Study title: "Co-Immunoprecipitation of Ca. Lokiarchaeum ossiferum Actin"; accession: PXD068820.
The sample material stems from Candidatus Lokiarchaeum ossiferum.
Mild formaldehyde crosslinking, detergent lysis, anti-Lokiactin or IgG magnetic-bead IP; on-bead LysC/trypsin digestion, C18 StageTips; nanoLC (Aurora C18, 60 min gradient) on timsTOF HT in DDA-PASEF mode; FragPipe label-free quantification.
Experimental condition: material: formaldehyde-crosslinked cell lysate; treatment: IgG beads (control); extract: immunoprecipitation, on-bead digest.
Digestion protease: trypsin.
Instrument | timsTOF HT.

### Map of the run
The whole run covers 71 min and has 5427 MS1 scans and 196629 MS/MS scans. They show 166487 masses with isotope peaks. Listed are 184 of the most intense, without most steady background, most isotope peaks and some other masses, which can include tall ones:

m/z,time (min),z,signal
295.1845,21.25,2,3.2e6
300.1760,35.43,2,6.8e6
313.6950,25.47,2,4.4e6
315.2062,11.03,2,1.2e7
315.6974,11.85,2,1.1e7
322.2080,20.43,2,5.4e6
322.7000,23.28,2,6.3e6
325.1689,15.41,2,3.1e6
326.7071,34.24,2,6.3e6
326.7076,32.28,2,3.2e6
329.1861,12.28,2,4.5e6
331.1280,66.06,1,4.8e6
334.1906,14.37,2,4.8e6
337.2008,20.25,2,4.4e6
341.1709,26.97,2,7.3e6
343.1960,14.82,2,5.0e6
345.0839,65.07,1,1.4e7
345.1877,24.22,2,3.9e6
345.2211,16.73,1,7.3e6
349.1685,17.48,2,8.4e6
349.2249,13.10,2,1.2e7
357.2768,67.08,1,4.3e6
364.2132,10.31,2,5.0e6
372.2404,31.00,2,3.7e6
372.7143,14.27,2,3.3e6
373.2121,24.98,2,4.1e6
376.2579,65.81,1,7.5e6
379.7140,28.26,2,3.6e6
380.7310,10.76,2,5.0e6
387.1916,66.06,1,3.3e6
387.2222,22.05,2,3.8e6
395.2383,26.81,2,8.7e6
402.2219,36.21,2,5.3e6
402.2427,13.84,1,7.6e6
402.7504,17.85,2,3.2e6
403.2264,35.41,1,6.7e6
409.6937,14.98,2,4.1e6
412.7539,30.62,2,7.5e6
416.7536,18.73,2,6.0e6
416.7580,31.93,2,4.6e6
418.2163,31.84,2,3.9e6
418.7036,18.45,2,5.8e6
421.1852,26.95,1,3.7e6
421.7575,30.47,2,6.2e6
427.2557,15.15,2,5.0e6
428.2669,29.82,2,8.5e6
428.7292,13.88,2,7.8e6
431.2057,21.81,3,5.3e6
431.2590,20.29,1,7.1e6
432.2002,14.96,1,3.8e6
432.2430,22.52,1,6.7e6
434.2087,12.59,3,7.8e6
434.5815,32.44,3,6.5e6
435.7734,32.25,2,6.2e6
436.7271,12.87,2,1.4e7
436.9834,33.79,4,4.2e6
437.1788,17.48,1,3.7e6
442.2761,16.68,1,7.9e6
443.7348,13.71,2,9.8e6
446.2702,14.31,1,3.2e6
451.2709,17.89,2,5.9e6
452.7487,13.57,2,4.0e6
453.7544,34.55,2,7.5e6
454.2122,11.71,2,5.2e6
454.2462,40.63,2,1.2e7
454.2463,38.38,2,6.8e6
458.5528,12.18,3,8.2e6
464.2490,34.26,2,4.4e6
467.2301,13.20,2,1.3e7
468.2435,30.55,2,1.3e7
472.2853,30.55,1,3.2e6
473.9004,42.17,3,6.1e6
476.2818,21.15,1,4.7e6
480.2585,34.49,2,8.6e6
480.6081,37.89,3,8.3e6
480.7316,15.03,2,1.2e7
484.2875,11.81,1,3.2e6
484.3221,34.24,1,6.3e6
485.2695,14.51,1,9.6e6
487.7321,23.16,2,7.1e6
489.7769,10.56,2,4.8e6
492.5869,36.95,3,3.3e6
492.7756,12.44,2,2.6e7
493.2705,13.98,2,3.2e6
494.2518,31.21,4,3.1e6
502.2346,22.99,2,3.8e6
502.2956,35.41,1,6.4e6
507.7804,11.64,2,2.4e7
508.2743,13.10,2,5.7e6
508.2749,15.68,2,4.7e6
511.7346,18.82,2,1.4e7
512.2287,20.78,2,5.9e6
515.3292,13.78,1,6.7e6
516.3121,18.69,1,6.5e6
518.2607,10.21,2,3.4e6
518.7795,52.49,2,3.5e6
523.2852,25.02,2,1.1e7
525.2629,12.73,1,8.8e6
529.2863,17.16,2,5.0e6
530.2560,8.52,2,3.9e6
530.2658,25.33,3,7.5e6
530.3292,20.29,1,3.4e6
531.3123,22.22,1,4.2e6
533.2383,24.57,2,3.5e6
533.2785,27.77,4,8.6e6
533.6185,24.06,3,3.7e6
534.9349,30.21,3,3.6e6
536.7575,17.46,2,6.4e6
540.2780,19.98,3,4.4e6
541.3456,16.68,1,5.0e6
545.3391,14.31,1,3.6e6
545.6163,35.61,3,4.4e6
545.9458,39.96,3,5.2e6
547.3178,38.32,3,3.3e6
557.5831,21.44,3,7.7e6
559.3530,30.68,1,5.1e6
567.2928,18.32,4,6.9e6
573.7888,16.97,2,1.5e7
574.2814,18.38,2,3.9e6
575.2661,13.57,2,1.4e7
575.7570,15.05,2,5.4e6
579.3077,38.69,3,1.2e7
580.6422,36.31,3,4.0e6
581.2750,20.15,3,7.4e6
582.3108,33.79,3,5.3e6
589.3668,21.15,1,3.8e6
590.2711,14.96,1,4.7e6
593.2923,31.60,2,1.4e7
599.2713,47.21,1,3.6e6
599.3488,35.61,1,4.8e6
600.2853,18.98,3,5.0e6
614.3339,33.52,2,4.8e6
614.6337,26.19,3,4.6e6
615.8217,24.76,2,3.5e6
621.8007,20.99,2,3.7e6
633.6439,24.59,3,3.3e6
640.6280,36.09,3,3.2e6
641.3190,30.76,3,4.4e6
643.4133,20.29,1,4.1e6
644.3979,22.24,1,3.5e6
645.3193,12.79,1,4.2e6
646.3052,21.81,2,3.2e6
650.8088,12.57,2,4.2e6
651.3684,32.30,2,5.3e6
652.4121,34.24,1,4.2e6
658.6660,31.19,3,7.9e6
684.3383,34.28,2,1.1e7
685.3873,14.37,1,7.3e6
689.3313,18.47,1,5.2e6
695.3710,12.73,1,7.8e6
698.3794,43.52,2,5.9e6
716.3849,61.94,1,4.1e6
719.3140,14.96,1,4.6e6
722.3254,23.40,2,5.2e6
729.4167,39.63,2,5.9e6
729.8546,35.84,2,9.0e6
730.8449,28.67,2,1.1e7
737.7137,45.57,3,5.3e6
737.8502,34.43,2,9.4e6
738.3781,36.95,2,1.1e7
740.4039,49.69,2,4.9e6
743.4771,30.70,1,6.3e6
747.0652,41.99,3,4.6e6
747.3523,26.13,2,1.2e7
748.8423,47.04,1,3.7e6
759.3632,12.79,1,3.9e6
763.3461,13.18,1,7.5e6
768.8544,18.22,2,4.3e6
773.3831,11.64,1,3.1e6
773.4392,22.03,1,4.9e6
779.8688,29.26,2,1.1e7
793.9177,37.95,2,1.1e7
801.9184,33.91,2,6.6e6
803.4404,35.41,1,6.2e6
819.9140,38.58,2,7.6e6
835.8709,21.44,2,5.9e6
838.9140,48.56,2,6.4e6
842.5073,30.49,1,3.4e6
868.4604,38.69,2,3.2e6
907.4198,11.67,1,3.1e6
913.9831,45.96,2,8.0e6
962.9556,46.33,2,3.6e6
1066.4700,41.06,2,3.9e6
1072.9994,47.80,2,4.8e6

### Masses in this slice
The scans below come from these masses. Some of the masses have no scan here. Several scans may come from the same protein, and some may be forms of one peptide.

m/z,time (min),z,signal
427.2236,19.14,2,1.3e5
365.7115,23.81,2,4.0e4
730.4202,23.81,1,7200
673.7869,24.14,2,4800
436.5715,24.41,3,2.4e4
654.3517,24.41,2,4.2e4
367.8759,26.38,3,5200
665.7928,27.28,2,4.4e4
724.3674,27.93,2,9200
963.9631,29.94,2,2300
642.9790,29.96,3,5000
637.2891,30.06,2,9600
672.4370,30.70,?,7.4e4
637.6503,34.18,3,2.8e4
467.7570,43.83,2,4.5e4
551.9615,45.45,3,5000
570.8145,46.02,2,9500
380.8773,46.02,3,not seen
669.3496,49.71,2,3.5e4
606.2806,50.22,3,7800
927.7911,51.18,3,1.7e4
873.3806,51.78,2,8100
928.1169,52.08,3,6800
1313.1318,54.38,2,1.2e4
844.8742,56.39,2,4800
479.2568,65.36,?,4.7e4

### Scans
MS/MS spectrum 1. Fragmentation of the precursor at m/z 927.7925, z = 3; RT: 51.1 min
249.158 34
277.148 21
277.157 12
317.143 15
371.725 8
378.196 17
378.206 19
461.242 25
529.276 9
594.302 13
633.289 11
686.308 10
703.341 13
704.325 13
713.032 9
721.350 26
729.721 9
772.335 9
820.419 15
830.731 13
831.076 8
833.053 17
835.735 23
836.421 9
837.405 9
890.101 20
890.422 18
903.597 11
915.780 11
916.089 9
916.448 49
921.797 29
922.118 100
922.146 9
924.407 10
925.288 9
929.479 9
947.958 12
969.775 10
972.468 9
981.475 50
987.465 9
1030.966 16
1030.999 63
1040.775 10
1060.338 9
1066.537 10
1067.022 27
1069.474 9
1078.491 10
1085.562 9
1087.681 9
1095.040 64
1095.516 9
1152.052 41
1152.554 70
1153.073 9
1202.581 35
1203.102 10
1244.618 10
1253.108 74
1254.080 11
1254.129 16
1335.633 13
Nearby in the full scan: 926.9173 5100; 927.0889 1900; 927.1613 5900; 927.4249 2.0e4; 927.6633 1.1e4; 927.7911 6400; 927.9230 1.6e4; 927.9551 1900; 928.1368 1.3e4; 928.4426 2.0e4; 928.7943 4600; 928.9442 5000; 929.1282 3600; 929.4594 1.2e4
Best match: IYTTNGAVADYFSTYGVTDISNPRR (highly likely)
From: Crotonobetainyl-CoA reductase (NEF87_001191, A0ABY6HN16)
Peaks accounted for:
922.12	prec-NH3 3+
1253.11	y23 2+
1152.55	y21 2+ M+1
1095.04	y20 2+
1031.00	y18 2+
981.48	y17 2+
1152.05	y21 2+
1202.58	y22 2+
249.16	a2
921.80	prec-H2O 3+
721.35	b7
461.24	b4-H2O
835.74	y23 3+
890.10	y24 3+
378.21	b3
820.42	b8
703.34	b7-H2O
704.33	b7-NH3
277.16	b2
633.29	b6-NH3
1066.54	y19 2+
972.47	y17-H2O 2+
371.73	y6 2+

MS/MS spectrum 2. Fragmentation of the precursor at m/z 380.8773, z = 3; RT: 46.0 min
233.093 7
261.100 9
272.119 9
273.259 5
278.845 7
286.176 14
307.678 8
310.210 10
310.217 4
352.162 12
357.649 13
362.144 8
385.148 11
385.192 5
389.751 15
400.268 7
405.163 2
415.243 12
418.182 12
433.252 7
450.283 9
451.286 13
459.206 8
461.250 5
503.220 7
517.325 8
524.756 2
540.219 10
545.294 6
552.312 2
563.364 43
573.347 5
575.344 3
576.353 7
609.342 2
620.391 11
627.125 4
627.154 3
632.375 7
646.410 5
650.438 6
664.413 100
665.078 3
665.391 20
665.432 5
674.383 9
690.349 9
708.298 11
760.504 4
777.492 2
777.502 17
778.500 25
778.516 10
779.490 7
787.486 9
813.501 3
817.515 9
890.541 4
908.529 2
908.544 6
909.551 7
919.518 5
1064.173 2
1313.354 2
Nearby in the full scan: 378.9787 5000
Best match: TMMLTLFKR (highly likely)
From: Crotonobetainyl-CoA reductase (NEF87_001191, A0ABY6HN16)
Peaks accounted for:
664.41	y5
563.36	y4
777.50	y6
450.28	y3
459.21	b4-H2O
233.09	b2
433.25	y3-NH3
908.54	y7
646.41	y5-H2O
890.54	y7-H2O

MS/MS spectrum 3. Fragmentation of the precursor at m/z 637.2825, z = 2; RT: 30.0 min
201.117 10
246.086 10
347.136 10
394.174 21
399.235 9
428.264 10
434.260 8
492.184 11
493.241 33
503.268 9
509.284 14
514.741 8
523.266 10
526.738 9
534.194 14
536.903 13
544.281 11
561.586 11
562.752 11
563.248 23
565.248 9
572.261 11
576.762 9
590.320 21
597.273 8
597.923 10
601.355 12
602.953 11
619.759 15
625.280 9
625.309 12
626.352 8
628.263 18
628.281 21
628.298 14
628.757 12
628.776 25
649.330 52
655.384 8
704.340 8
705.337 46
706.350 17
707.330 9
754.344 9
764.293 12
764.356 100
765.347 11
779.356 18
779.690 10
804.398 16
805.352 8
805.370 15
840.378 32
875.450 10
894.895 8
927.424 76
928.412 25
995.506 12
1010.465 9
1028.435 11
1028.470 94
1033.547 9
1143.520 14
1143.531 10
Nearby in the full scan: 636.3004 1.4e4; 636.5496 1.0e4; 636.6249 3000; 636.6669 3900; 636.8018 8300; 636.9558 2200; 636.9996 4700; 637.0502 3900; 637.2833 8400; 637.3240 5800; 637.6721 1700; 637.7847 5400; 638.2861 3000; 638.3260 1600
Best match: MNTYDGVVGSCK (almost certain)
From: Crotonobetainyl-CoA reductase (NEF87_001191, A0ABY6HN16)
Peaks accounted for:
764.36	y8
1028.47	y10
927.42	y9
649.33	y7
493.24	y5
563.25	y11-NH3 2+
394.17	y4
764.29	b7-NH3
562.75	y11-H2O 2+
492.18	b4-H2O
347.14	b3
246.09	b2
1010.47	y10-H2O
514.74	y10 2+

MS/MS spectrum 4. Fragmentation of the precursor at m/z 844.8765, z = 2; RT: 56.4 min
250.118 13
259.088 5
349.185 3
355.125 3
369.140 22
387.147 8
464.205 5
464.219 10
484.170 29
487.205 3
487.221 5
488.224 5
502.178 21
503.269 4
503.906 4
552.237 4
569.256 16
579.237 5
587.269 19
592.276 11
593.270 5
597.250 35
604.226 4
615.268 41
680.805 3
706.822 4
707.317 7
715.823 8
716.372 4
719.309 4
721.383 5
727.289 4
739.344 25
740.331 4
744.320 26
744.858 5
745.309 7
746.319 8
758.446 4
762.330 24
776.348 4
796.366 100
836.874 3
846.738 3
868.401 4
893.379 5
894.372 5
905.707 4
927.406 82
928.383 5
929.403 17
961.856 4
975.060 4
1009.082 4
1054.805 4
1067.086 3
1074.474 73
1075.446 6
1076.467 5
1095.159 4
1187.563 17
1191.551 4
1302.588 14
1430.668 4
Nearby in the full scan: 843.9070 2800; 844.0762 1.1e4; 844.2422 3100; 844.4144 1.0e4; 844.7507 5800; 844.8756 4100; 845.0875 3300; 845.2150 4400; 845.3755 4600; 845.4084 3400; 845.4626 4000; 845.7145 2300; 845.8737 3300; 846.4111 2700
Best match: EEQDLFMGFQDVCK (almost certain)
From: Crotonobetainyl-CoA reductase (NEF87_001191, A0ABY6HN16)
Peaks accounted for:
796.37	y7
927.41	y8
1074.47	y9
615.27	b5
597.25	b5-H2O
484.17	b4-H2O
744.32	b6-H2O
739.34	y6
762.33	b6
369.14	b3-H2O
502.18	b4
587.27	a5
1187.56	y10
1302.59	y11
250.12	y2
592.28	y5
464.22	y4
387.15	b3
715.82	y12 2+
745.31	b6-NH3
707.32	y12-NH3 2+
464.21	y8 2+
893.38	b7
259.09	b2
1430.67	y12
706.82	y12-H2O 2+
349.19	y3

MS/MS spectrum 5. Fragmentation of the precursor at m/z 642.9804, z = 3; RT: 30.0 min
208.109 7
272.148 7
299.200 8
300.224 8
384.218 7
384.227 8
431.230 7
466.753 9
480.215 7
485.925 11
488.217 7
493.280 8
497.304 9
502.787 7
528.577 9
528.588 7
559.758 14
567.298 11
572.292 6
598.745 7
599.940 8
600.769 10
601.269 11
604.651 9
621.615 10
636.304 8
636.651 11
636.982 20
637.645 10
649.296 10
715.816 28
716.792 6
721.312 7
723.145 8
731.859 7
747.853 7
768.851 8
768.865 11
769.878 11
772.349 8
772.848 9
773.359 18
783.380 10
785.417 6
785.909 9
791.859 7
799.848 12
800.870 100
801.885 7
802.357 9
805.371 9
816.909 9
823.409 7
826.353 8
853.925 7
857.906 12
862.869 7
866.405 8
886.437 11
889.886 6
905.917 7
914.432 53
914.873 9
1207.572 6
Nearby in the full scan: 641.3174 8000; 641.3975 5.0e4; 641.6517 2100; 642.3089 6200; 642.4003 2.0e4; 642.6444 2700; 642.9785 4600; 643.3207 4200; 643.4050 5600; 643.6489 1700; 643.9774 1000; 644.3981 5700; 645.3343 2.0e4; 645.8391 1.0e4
Best match: VGGIGITEPEHGSDAVNM[Oxidation]K (highly likely)
From: Crotonobetainyl-CoA reductase (NEF87_001191, A0ABY6HN16)
Peaks accounted for:
800.87	y15 2+
914.43	y18 2+
715.82	y13 2+
636.98	prec-H2O 3+
601.27	y11 2+ M+1
768.87	y15-CH4SO 2+
600.77	y11 2+
772.85	y14 2+ M+1
497.30	b6
384.23	b5
772.35	y14 2+
905.92	y18-NH3 2+
791.86	y15-H2O 2+

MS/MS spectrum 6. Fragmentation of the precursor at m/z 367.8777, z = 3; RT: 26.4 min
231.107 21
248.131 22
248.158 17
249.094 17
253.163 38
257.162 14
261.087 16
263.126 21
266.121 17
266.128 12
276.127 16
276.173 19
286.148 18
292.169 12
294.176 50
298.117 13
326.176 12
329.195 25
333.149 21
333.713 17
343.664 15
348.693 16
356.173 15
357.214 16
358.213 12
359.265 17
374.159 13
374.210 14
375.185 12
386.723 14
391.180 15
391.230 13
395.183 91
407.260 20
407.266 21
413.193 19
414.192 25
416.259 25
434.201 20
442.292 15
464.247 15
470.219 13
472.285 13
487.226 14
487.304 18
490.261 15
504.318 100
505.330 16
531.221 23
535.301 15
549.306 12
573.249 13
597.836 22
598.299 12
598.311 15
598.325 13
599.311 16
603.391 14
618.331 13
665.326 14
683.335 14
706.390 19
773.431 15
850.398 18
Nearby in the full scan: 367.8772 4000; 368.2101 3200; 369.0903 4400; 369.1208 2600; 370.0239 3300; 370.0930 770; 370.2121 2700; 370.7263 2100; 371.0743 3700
Best match: HQFGKPLFK (almost certain)
From: Crotonobetainyl-CoA reductase (NEF87_001191, A0ABY6HN16)
Peaks accounted for:
504.32	y4
395.18	b3-H2O
294.18	y2
407.27	y3
413.19	b3
276.17	y2-H2O
249.09	b2-NH3
598.31	b5
470.22	b4
266.13	b2
358.21	int PLF

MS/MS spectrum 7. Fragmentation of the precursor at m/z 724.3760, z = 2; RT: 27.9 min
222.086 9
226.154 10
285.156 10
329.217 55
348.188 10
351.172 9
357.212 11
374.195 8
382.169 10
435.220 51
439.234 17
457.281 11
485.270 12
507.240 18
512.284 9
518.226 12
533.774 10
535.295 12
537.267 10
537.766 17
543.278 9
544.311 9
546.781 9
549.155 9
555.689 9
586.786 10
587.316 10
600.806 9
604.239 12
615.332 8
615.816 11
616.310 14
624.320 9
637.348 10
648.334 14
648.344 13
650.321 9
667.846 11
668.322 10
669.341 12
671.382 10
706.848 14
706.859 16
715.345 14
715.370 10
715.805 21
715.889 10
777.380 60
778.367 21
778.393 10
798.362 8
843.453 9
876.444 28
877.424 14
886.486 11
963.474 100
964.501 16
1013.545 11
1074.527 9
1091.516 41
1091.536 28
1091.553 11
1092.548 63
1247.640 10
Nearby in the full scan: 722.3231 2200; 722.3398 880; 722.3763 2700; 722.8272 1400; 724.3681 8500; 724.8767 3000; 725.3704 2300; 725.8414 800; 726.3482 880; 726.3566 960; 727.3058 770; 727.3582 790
Best match: ISGVQSVENVSSNK (almost certain)
From: Glucose import ATP-binding protein GlcV (NEF87_002193, A0ABY6HQX3)
Peaks accounted for:
963.47	y9
777.38	y7
329.22	a4
435.22	y4
876.44	y8
1091.54	y10
537.77	y10-NH3 2+
648.33	y6
485.27	b5
357.21	b4
457.28	a5
1013.55	b10
671.38	b7
537.27	y10-H2O 2+
715.37	prec-H2O 2+
348.19	y3
285.16	int GVQ
1247.64	y12
624.32	y12 2+
1074.53	y10-NH3

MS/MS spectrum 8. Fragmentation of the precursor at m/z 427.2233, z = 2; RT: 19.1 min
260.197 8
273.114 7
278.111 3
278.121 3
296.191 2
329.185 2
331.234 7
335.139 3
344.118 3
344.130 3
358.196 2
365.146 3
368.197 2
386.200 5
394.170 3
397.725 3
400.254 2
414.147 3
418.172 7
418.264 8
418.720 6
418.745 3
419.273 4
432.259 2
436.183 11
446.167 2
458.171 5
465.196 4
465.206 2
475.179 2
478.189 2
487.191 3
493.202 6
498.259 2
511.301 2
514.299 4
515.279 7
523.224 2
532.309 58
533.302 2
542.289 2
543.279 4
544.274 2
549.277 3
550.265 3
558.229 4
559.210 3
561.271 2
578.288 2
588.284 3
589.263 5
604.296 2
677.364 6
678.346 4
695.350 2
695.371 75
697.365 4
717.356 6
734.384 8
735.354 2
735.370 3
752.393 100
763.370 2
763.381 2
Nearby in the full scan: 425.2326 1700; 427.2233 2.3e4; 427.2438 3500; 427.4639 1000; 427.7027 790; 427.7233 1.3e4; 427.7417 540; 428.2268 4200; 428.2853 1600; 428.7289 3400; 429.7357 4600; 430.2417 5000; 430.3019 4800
Best match: TYNGGTIK (more likely than not); else TYGNGTIK (less likely)
From: Glucose import ATP-binding protein GlcV (NEF87_002193, A0ABY6HQX3), if the peptide is right
Peaks accounted for (first sequence):
752.39	y7
436.18	b4
418.26	y4
734.38	y7-H2O
260.20	y2
418.17	b4-H2O
493.20	b5
735.37	y7-NH3
400.25	y4-H2O
465.21	a5

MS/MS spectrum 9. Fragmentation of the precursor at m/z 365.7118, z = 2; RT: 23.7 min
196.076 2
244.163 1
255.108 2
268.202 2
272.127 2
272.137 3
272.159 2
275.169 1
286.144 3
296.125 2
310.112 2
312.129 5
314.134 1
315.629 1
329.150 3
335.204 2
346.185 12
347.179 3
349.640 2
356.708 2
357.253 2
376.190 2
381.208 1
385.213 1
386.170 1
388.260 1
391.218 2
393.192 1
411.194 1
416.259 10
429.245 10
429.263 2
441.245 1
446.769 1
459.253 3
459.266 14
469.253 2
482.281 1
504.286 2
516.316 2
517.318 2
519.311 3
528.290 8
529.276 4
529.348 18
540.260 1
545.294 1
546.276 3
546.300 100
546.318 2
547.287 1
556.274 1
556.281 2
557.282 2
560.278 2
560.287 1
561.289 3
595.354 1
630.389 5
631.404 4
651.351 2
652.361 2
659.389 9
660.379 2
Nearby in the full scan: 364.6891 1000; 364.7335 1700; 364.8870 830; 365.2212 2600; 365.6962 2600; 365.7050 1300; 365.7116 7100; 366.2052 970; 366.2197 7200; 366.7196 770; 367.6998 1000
Best match: ALSLGNR (highly likely)
From: Crotonobetainyl-CoA reductase (NEF87_001191, A0ABY6HN16)
Peaks accounted for:
546.30	y5
459.27	y4
346.19	y3
659.39	y6
528.29	y5-H2O
529.28	y5-NH3
272.14	y2-NH3
272.16	b3
356.71	prec-H2O 2+
244.16	a3

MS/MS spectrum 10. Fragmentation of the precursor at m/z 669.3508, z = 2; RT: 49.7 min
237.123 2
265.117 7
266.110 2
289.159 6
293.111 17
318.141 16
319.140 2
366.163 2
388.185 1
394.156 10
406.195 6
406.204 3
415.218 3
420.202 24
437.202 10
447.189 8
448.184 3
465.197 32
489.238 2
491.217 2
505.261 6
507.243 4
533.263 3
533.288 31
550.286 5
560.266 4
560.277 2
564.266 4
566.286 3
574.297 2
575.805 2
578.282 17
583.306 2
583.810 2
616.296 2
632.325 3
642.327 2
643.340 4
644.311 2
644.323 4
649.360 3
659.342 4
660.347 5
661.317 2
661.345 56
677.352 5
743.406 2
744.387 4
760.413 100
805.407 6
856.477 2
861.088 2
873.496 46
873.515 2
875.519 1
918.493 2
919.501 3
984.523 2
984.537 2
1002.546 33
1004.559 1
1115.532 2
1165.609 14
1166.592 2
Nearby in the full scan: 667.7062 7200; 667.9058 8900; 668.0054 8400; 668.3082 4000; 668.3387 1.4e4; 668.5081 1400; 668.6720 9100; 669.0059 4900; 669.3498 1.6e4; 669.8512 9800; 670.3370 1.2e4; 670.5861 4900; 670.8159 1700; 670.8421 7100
Best match: ATYEIVQLMGGR (almost certain)
From: Crotonobetainyl-CoA reductase (NEF87_001191, A0ABY6HN16)
Peaks accounted for:
760.41	y7
661.35	y6
873.50	y8
1002.55	y9
465.20	b4
533.29	y5
420.20	y4
293.11	int YE
578.28	b5
318.14	b3-H2O
1165.61	y10
437.20	a4
447.19	b4-H2O
265.12	int TY
406.20	int YEI
289.16	y3
805.41	b7
550.29	a5
677.35	b6
660.35	prec-H2O 2+
560.27	b5-H2O
644.32	y6-NH3
659.34	b6-H2O
507.24	int TYEI
649.36	a6
574.30	y10-H2O 2+
918.49	b8
856.48	y8-NH3
583.81	y10 2+ M+1
237.12	int TY-CO
984.52	y9-H2O
583.31	y10 2+
388.19	int YEI-H2O

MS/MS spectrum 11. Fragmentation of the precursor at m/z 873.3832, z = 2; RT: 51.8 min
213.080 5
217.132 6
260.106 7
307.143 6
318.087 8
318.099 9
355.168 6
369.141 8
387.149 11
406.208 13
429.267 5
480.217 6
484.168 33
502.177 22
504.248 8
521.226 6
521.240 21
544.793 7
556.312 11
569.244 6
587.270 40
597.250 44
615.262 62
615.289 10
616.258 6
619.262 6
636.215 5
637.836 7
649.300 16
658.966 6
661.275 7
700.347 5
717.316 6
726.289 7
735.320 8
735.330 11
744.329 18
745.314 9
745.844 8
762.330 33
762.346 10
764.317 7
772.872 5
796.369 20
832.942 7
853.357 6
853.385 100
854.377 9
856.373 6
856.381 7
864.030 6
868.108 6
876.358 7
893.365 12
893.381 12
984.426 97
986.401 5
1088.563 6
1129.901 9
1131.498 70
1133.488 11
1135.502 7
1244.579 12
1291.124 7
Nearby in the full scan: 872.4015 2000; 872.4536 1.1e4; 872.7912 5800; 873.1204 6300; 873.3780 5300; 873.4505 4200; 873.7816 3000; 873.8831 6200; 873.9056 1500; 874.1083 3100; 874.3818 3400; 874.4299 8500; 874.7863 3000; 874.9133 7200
Relative to scan 4, the neutral mass is about 57.01 Da heavier. Recurring here: that scan's b3, b4, b5, b6 and b7. Shifted by that mass: scan 4's y3 to 406.21, y4 to 521.24, y5 to 649.30, y6 to 796.37, y7 to 853.39.
Best match: EEQDLFMGFQDVC[Carbamidomethyl]K (almost certain)
From: Crotonobetainyl-CoA reductase (NEF87_001191, A0ABY6HN16)
Peaks accounted for:
853.39	y7
984.43	y8
1131.50	y9
615.26	b5
597.25	b5-H2O
587.27	a5
762.33	b6
484.17	b4-H2O
502.18	b4
521.24	y4
796.37	y6
744.33	y12 2+
649.30	y5
406.21	y3
893.37	b7
1244.58	y10
387.15	b3
735.33	y12-H2O 2+
745.31	b6-NH3
369.14	b3-H2O
504.25	int QDLF
876.36	b7-NH3
260.11	int VC[Carbamidomethyl]
307.14	y2

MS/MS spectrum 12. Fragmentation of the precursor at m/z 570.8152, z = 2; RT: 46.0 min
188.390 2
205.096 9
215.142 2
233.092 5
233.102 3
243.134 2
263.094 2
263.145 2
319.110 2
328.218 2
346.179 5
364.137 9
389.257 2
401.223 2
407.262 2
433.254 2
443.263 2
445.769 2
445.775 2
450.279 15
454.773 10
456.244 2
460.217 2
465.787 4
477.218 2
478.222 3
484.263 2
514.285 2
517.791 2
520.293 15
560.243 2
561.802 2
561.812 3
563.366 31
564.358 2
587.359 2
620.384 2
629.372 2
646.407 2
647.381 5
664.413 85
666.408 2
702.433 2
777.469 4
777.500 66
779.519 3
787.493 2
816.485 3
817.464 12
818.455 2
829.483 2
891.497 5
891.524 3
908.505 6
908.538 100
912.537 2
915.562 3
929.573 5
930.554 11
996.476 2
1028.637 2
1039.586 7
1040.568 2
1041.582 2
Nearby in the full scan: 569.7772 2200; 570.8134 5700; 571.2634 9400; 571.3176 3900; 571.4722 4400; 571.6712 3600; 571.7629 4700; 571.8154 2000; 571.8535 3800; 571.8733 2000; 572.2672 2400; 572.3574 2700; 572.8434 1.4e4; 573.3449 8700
The same neutral mass as scan 2, at another charge and at about the same time. Shared peaks include scan 2's b2, y3, y4, y5, y6 and y7.
Best match: TMMLTLFKR (almost certain)
From: Crotonobetainyl-CoA reductase (NEF87_001191, A0ABY6HN16)
Peaks accounted for:
908.54	y7
664.41	y5
777.50	y6
563.37	y4
520.29	y8 2+
450.28	y3
454.77	y7 2+
364.14	b3
1039.59	y8
233.09	b2
346.18	int MLT
647.38	y5-NH3
561.81	prec-H2O 2+
891.52	y7-NH3
646.41	y5-H2O
445.77	y7-H2O 2+
477.22	b4
389.26	y6 2+
433.25	y3-NH3

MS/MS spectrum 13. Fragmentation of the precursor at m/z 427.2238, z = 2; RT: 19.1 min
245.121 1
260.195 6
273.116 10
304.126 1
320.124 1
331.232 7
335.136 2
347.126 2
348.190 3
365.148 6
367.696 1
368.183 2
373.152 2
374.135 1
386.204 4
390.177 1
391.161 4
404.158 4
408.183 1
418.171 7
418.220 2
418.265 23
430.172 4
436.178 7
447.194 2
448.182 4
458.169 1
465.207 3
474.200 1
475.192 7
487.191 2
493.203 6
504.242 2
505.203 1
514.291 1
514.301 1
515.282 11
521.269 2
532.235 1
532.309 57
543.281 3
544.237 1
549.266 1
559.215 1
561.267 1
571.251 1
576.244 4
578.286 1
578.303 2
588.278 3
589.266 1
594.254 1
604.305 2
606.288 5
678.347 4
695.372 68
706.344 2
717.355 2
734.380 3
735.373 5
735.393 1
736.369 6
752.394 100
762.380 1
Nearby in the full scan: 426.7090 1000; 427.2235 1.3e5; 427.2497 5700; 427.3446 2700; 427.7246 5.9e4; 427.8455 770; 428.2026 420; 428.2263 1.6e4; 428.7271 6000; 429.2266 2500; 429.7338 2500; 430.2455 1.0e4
Best match: TYNGGTIK (about even); else TYGNGTIK (less likely)
From: Glucose import ATP-binding protein GlcV (NEF87_002193, A0ABY6HQX3), if the peptide is right
Peaks accounted for (first sequence):
752.39	y7
418.27	y4
436.18	b4
418.17	b4-H2O
475.19	b5-H2O
260.20	y2
493.20	b5
735.37	y7-NH3
576.24	b6-H2O
465.21	a5
734.38	y7-H2O
368.18	y7-NH3 2+
418.22	prec-H2O 2+
335.14	int YNG
367.70	y7-H2O 2+
594.25	b6
408.18	a4

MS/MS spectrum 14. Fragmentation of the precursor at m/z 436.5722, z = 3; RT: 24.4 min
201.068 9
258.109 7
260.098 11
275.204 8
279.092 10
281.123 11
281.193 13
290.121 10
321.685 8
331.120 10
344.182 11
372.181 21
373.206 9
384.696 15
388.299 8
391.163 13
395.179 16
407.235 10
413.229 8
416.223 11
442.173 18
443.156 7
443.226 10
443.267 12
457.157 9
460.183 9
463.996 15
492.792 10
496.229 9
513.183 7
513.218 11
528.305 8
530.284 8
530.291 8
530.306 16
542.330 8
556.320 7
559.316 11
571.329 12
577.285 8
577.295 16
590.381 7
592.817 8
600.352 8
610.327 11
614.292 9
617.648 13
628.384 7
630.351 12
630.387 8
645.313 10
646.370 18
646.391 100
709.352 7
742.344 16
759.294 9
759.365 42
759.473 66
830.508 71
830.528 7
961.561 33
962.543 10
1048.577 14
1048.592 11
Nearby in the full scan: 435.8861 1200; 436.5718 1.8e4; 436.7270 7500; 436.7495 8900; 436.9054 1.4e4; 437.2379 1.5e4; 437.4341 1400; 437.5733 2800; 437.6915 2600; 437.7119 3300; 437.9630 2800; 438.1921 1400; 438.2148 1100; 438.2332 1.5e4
Best match: ASTSMAIGSNIKK (almost certain)
From: Crotonobetainyl-CoA reductase (NEF87_001191, A0ABY6HN16)
Peaks accounted for:
646.39	y6
830.51	y8
759.47	y7
961.56	y9
1048.58	y10
391.16	int TSMA
610.33	y12-NH3 2+
460.18	b5-H2O
275.20	y2
388.30	y3
628.38	y6-H2O

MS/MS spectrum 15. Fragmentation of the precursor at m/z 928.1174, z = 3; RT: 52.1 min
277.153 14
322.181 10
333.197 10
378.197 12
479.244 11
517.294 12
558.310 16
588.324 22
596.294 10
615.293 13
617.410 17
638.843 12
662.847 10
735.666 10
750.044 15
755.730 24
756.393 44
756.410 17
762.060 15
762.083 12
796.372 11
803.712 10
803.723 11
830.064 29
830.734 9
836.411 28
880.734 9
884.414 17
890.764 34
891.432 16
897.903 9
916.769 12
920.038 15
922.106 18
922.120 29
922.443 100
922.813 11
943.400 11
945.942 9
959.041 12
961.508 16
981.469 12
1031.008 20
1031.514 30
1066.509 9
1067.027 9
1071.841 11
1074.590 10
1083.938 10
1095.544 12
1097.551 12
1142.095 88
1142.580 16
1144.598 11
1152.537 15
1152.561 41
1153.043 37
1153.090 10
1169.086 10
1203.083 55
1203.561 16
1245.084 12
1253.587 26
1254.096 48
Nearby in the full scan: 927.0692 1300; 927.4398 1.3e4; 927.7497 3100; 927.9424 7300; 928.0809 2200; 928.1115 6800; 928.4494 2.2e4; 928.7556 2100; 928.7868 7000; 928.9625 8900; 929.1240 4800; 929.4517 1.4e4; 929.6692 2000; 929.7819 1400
Relative to scan 1, this peptide measures about 0.97 Da heavier. Recurring here: scan 1's b2, b3, y17 2+ and y18 2+. Moved by the same mass, divided by the ion's charge: that scan's y21 2+ to 1152.54, y22 2+ to 1203.08, y23 2+ to 1253.59.
Best match: IYTTN[Deamidated]GAVADYFSTYGVTDISNPRR (highly likely)
From: Crotonobetainyl-CoA reductase (NEF87_001191, A0ABY6HN16)
Peaks accounted for:
922.44	prec-NH3 3+
1203.08	y22 2+
1254.10	y23 2+ M+1
1153.04	y21 2+ M+1
1031.51	y18 2+ M+1
1253.59	y23 2+
1031.01	y18 2+
922.11	prec-H2O 3+
1152.54	y21 2+
277.15	b2
1097.55	y10-NH3
378.20	b3
981.47	y17 2+
1245.08	y23-NH3 2+
479.24	b4
945.94	y16 2+
1066.51	y19 2+

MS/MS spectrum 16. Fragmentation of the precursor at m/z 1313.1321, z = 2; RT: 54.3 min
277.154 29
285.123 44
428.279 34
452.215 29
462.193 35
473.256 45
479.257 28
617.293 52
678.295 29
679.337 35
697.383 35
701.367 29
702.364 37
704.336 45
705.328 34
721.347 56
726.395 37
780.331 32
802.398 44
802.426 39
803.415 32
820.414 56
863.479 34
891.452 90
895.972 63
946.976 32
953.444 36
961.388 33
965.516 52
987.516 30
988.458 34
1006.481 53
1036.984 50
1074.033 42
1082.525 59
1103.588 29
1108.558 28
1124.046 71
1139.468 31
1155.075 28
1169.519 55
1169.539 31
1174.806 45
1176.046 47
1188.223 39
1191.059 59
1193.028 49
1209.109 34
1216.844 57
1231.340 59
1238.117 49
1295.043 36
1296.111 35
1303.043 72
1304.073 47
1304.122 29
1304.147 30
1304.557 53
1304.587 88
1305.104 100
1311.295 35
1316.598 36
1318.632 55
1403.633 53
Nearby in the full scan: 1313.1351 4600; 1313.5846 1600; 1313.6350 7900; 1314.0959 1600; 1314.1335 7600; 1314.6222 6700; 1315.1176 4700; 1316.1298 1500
Relative to scan 1, the neutral mass is about 156.11 Da lighter. Recurring here: that scan's b2, b7 and b8.
Best match: IYTTNGAVADYFSTYGVTDISNPR (almost certain)
From: Crotonobetainyl-CoA reductase (NEF87_001191, A0ABY6HN16)
Peaks accounted for:
891.45	b9
1304.59	prec-NH3 2+
721.35	b7
820.41	b8
1006.48	b10
1403.63	b13
802.40	y7
1316.60	b12
988.46	y18 2+
1169.54	b11
277.15	b2
701.37	y6
1304.12	prec-H2O 2+
479.26	b4

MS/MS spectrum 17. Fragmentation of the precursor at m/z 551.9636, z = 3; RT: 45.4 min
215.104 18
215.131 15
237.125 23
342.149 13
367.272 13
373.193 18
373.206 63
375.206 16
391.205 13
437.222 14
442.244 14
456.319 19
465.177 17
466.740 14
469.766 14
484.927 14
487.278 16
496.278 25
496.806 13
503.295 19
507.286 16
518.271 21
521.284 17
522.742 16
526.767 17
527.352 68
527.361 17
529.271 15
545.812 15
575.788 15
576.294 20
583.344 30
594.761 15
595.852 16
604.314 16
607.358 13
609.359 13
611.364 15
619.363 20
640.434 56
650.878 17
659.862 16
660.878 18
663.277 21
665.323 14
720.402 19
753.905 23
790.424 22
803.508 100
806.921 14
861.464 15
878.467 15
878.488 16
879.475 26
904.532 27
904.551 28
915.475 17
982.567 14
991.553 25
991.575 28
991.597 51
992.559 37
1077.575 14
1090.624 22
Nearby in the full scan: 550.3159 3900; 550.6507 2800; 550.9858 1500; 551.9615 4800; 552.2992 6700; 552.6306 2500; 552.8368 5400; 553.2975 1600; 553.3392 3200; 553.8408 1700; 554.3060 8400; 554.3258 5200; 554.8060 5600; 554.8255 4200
Best match: FGMEVVIGTHPIPEK (almost certain)
From: CGGC domain-containing protein (NEF87_004706, A0ABY6I0S5)
Peaks accounted for:
373.21	y3
583.34	y5
496.28	y9 2+
991.55	y9
753.91	y14 2+
1090.62	y10
576.29	b11-H2O 2+ M+1
720.40	y6
465.18	b4
487.28	y9-H2O 2+
659.86	y12 2+
545.81	y10 2+
575.79	b11-H2O 2+
878.47	y8

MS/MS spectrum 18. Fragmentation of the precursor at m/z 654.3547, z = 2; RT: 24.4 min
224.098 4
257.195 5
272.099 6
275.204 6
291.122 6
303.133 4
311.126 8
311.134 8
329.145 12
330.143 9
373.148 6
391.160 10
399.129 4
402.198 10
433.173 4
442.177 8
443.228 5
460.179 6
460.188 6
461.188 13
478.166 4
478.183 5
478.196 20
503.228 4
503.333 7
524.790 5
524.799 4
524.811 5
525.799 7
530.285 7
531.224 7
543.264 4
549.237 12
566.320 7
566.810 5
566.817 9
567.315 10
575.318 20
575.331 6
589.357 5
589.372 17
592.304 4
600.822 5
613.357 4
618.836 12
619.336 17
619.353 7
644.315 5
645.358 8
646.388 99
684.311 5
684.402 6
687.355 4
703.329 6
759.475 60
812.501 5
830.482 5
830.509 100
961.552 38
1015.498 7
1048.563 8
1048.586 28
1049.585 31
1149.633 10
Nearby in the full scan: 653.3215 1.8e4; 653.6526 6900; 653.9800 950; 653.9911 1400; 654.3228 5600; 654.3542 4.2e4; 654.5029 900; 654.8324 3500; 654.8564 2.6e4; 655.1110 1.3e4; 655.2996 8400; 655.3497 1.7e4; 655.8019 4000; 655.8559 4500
The same neutral mass as scan 14, in a different charge state and at about the same time. Recurring here: that scan's y2, y6, y7, y8, y9 and y10.
Best match: ASTSMAIGSNIKK (almost certain)
From: Crotonobetainyl-CoA reductase (NEF87_001191, A0ABY6HN16)
Peaks accounted for:
830.51	y8
646.39	y6
759.48	y7
961.55	y9
1049.59	y10 M+1
1048.59	y10
575.32	y11 2+
478.20	b5
619.34	y12 2+ M+1
589.37	y5
329.15	b4-H2O
618.84	y12 2+
549.24	b6
567.32	y11-H2O 2+ M+2
1149.63	y11
566.82	y11-H2O 2+ M+1
645.36	prec-H2O 2+
1015.50	b11-H2O
531.22	b6-H2O
566.32	y11-H2O 2+
460.19	b5-H2O
275.20	y2
812.50	y8-H2O
644.32	b7-H2O
257.20	y2-H2O
566.81	y11-NH3 2+
524.80	y10 2+

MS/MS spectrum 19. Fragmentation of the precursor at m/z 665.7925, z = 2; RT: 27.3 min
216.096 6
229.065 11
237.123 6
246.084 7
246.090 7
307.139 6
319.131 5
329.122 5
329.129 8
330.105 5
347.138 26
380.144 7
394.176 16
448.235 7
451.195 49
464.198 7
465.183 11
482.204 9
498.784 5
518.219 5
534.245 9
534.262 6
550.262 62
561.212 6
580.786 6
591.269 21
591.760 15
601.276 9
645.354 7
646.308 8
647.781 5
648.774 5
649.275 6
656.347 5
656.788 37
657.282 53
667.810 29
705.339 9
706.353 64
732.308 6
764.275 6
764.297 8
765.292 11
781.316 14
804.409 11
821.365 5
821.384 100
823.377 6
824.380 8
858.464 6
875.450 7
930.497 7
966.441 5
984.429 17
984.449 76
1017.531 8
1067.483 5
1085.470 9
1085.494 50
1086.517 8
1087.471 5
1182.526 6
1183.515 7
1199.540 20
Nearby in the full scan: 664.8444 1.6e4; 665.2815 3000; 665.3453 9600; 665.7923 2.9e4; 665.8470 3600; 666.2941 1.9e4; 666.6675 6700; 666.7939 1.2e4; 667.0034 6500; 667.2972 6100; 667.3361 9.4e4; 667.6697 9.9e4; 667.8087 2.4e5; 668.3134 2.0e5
Relative to scan 3, the neutral mass is about 57.02 Da heavier. The peaks in common include scan 3's b2 and b3. Shifted by that mass: that scan's y4 to 451.20, y5 to 550.26, y7 to 706.35, y8 to 821.38, y9 to 984.45.
Best match: MNTYDGVVGSC[Carbamidomethyl]K (almost certain)
From: Crotonobetainyl-CoA reductase (NEF87_001191, A0ABY6HN16)
Peaks accounted for:
821.38	y8
984.45	y9
706.35	y7
550.26	y5
657.28	prec-NH3 2+
1085.49	y10
451.20	y4
656.79	prec-H2O 2+
347.14	b3
591.27	y11-H2O 2+
1199.54	y11
394.18	y3
591.76	y11-NH3 2+
781.32	b7
229.07	b2-NH3
534.25	y10-H2O 2+
764.30	b7-NH3
329.13	b3-H2O
246.09	b2
380.14	int TYD
1182.53	y11-NH3
216.10	int NT
307.14	y2
330.11	b3-NH3
1067.48	y10-H2O
966.44	y9-H2O

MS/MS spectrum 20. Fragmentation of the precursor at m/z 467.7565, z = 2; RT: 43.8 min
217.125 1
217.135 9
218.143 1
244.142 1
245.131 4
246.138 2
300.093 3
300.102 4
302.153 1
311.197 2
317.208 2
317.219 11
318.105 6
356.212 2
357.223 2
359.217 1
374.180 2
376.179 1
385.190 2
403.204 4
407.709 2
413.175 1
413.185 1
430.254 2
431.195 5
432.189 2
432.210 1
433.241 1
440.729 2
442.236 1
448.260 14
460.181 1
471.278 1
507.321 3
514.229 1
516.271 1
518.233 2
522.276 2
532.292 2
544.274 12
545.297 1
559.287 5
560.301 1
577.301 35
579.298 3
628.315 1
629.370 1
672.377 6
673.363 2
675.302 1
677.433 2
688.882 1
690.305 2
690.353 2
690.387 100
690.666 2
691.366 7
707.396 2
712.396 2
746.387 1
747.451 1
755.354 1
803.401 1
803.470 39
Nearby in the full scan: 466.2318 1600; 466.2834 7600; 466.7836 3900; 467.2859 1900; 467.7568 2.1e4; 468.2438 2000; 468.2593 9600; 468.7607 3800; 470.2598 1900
Best match: MIIEMGLK (almost certain)
From: Crotonobetainyl-CoA reductase (NEF87_001191, A0ABY6HN16)
Peaks accounted for:
690.39	y6
803.47	y7
577.30	y5
448.26	y4
317.22	y3
217.14	a2
672.38	y6-H2O
559.29	y5-H2O
431.20	int IEMG
245.13	b2
673.36	y6-NH3
302.15	int MGL

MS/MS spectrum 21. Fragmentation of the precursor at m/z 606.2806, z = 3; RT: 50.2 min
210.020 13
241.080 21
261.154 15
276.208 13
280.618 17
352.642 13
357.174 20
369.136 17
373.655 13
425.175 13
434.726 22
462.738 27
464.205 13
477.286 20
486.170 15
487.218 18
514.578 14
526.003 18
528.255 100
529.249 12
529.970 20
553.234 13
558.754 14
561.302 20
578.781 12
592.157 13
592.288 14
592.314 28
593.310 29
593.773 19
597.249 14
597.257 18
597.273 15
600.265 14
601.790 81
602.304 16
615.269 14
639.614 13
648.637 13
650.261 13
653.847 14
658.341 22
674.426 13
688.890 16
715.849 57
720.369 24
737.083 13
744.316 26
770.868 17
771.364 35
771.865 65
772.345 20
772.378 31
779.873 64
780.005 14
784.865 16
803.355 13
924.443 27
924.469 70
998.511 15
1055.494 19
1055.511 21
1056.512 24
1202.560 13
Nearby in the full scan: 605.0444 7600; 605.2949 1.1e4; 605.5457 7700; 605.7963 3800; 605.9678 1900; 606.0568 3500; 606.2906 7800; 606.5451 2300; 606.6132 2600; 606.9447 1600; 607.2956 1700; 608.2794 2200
Compared with scan 11, the neutral mass is about 71.07 Da heavier. Recurring here: scan 11's b5. Shifted by that mass: scan 11's y3 to 477.29 (y4 here), y4 to 592.31 (y5 here), y5 to 720.37 (y6 here), y7 to 924.47 (y8 here), y8 to 1055.49 (y9 here).
Best match: EEQDLFMGFQDVCKK (almost certain)
From: Crotonobetainyl-CoA reductase (NEF87_001191, A0ABY6HN16)
Peaks accounted for:
528.26	y9 2+
601.79	y10 2+
924.47	y8
779.87	y13 2+
715.85	y12 2+
771.36	y13-NH3 2+
592.31	y5
462.74	y8 2+
744.32	b6-H2O
720.37	y6
658.34	y11 2+
241.08	b2-H2O
477.29	y4
1055.49	y9
770.87	y13-H2O 2+
369.14	b3-H2O
615.27	b5
597.25	b5-H2O
600.27	prec-H2O 3+
1202.56	y10

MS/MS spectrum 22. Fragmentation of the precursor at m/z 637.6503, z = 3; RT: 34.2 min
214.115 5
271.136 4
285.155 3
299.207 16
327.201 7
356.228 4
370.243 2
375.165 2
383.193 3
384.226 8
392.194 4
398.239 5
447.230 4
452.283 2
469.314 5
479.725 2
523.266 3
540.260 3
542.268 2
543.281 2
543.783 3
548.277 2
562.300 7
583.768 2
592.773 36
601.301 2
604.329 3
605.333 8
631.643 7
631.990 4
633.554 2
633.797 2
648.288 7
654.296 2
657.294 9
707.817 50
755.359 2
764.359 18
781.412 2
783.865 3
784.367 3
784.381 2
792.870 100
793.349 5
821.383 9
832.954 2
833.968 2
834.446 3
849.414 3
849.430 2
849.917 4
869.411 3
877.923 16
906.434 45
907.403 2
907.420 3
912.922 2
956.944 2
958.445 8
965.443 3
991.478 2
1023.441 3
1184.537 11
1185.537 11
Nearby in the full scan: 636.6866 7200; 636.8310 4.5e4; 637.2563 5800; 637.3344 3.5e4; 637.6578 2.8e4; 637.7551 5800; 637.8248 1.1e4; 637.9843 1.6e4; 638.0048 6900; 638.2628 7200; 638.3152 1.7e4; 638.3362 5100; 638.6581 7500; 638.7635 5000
Relative to scan 5, the neutral mass is about 15.99 Da lighter. Recurring here: scan 5's b5. Shifted by that mass, divided by the ion's charge: that scan's y11 2+ to 592.77, y13 2+ to 707.82, y15 2+ to 792.87, y18 2+ to 906.43.
Best match: VGGIGITEPEHGSDAVNMK (almost certain)
From: Crotonobetainyl-CoA reductase (NEF87_001191, A0ABY6HN16)
Peaks accounted for:
792.87	y15 2+
707.82	y13 2+
906.43	y18 2+
592.77	y11 2+
764.36	y7
299.21	a4
877.92	y17 2+
1185.54	y11 M+1
1184.54	y11
821.38	y8
657.29	y12 2+
384.23	b5
958.45	y9
648.29	y12-H2O 2+
562.30	y5
631.64	prec-H2O 3+
327.20	b4
214.12	b3
392.19	y3
356.23	a5
849.92	y16 2+ M+1
784.37	y15-H2O 2+ M+1
285.16	int AVN
783.87	y15-H2O 2+
849.41	y16 2+
869.41	y17-NH3 2+
479.73	y9 2+
375.17	y3-NH3
755.36	y14-H2O 2+
583.77	y11-H2O 2+

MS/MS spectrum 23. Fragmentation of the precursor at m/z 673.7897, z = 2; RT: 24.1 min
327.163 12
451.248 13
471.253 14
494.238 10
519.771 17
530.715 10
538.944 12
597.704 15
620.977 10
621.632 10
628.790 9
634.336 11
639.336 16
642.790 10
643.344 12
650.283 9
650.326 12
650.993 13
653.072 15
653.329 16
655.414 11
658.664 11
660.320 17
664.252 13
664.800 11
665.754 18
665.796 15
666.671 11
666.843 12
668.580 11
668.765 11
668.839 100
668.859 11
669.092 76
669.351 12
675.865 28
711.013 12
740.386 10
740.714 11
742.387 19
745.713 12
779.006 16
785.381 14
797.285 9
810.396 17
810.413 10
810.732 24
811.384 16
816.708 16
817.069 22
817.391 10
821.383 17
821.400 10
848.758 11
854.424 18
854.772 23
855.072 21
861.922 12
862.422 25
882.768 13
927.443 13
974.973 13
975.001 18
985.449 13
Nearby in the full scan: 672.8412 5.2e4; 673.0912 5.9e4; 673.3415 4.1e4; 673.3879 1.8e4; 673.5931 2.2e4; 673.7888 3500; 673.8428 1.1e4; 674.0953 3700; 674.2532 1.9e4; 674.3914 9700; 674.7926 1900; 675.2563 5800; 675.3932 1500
Best match: M[Oxidation]NTYDGVVGSC[Carbamidomethyl]K (about even)
From: Crotonobetainyl-CoA reductase (NEF87_001191, A0ABY6HN16), if the peptide is right
Peaks accounted for:
821.38	y8

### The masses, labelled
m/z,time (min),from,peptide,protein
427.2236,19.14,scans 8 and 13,TYNGGTIK (uncertain),"Glucose import ATP-binding protein GlcV (A0ABY6HQX3), if the peptide is right"
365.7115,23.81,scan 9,ALSLGNR,Crotonobetainyl-CoA reductase (A0ABY6HN16)
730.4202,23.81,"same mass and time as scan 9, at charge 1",ALSLGNR,Crotonobetainyl-CoA reductase (A0ABY6HN16)
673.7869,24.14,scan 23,M[Oxidation]NTYDGVVGSC[Carbamidomethyl]K (uncertain),"Crotonobetainyl-CoA reductase (A0ABY6HN16), if the peptide is right"
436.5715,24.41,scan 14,ASTSMAIGSNIKK,Crotonobetainyl-CoA reductase (A0ABY6HN16)
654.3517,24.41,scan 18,ASTSMAIGSNIKK,Crotonobetainyl-CoA reductase (A0ABY6HN16)
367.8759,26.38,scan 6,HQFGKPLFK,Crotonobetainyl-CoA reductase (A0ABY6HN16)
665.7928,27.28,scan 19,MNTYDGVVGSC[Carbamidomethyl]K,Crotonobetainyl-CoA reductase (A0ABY6HN16)
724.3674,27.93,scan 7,ISGVQSVENVSSNK,Glucose import ATP-binding protein GlcV (A0ABY6HQX3)
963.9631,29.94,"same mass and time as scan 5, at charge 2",VGGIGITEPEHGSDAVNM[Oxidation]K,Crotonobetainyl-CoA reductase (A0ABY6HN16)
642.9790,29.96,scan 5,VGGIGITEPEHGSDAVNM[Oxidation]K,Crotonobetainyl-CoA reductase (A0ABY6HN16)
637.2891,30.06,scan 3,MNTYDGVVGSCK,Crotonobetainyl-CoA reductase (A0ABY6HN16)
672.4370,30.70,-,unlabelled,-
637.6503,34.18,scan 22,VGGIGITEPEHGSDAVNMK,Crotonobetainyl-CoA reductase (A0ABY6HN16)
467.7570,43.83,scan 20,MIIEMGLK,Crotonobetainyl-CoA reductase (A0ABY6HN16)
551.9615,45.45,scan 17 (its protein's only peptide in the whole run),FGMEVVIGTHPIPEK,CGGC domain-containing protein (A0ABY6I0S5) (rests on one peptide)
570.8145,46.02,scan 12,TMMLTLFKR,Crotonobetainyl-CoA reductase (A0ABY6HN16)
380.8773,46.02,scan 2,TMMLTLFKR,Crotonobetainyl-CoA reductase (A0ABY6HN16)
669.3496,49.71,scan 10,ATYEIVQLMGGR,Crotonobetainyl-CoA reductase (A0ABY6HN16)
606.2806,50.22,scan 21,EEQDLFMGFQDVCKK,Crotonobetainyl-CoA reductase (A0ABY6HN16)
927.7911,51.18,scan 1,IYTTNGAVADYFSTYGVTDISNPRR,Crotonobetainyl-CoA reductase (A0ABY6HN16)
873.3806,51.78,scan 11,EEQDLFMGFQDVC[Carbamidomethyl]K,Crotonobetainyl-CoA reductase (A0ABY6HN16)
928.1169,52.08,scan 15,IYTTN[Deamidated]GAVADYFSTYGVTDISNPRR,Crotonobetainyl-CoA reductase (A0ABY6HN16)
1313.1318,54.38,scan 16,IYTTNGAVADYFSTYGVTDISNPR,Crotonobetainyl-CoA reductase (A0ABY6HN16)
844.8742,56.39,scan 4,EEQDLFMGFQDVCK,Crotonobetainyl-CoA reductase (A0ABY6HN16)
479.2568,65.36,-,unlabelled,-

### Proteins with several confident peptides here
- Scans 1, 2, 3, 4, 5, 6, 9, 10, 11, 12, 14, 15, 16, 18, 19, 20, 21 and 22: 12 peptides of Crotonobetainyl-CoA reductase (NEF87_001191, A0ABY6HN16). These scans cover residues 30-36, 51-65, 91-102, 156-174, 192-225, 305-313, 382-393 and 427-447 of its 530 residues. Scan 23 may belong here too.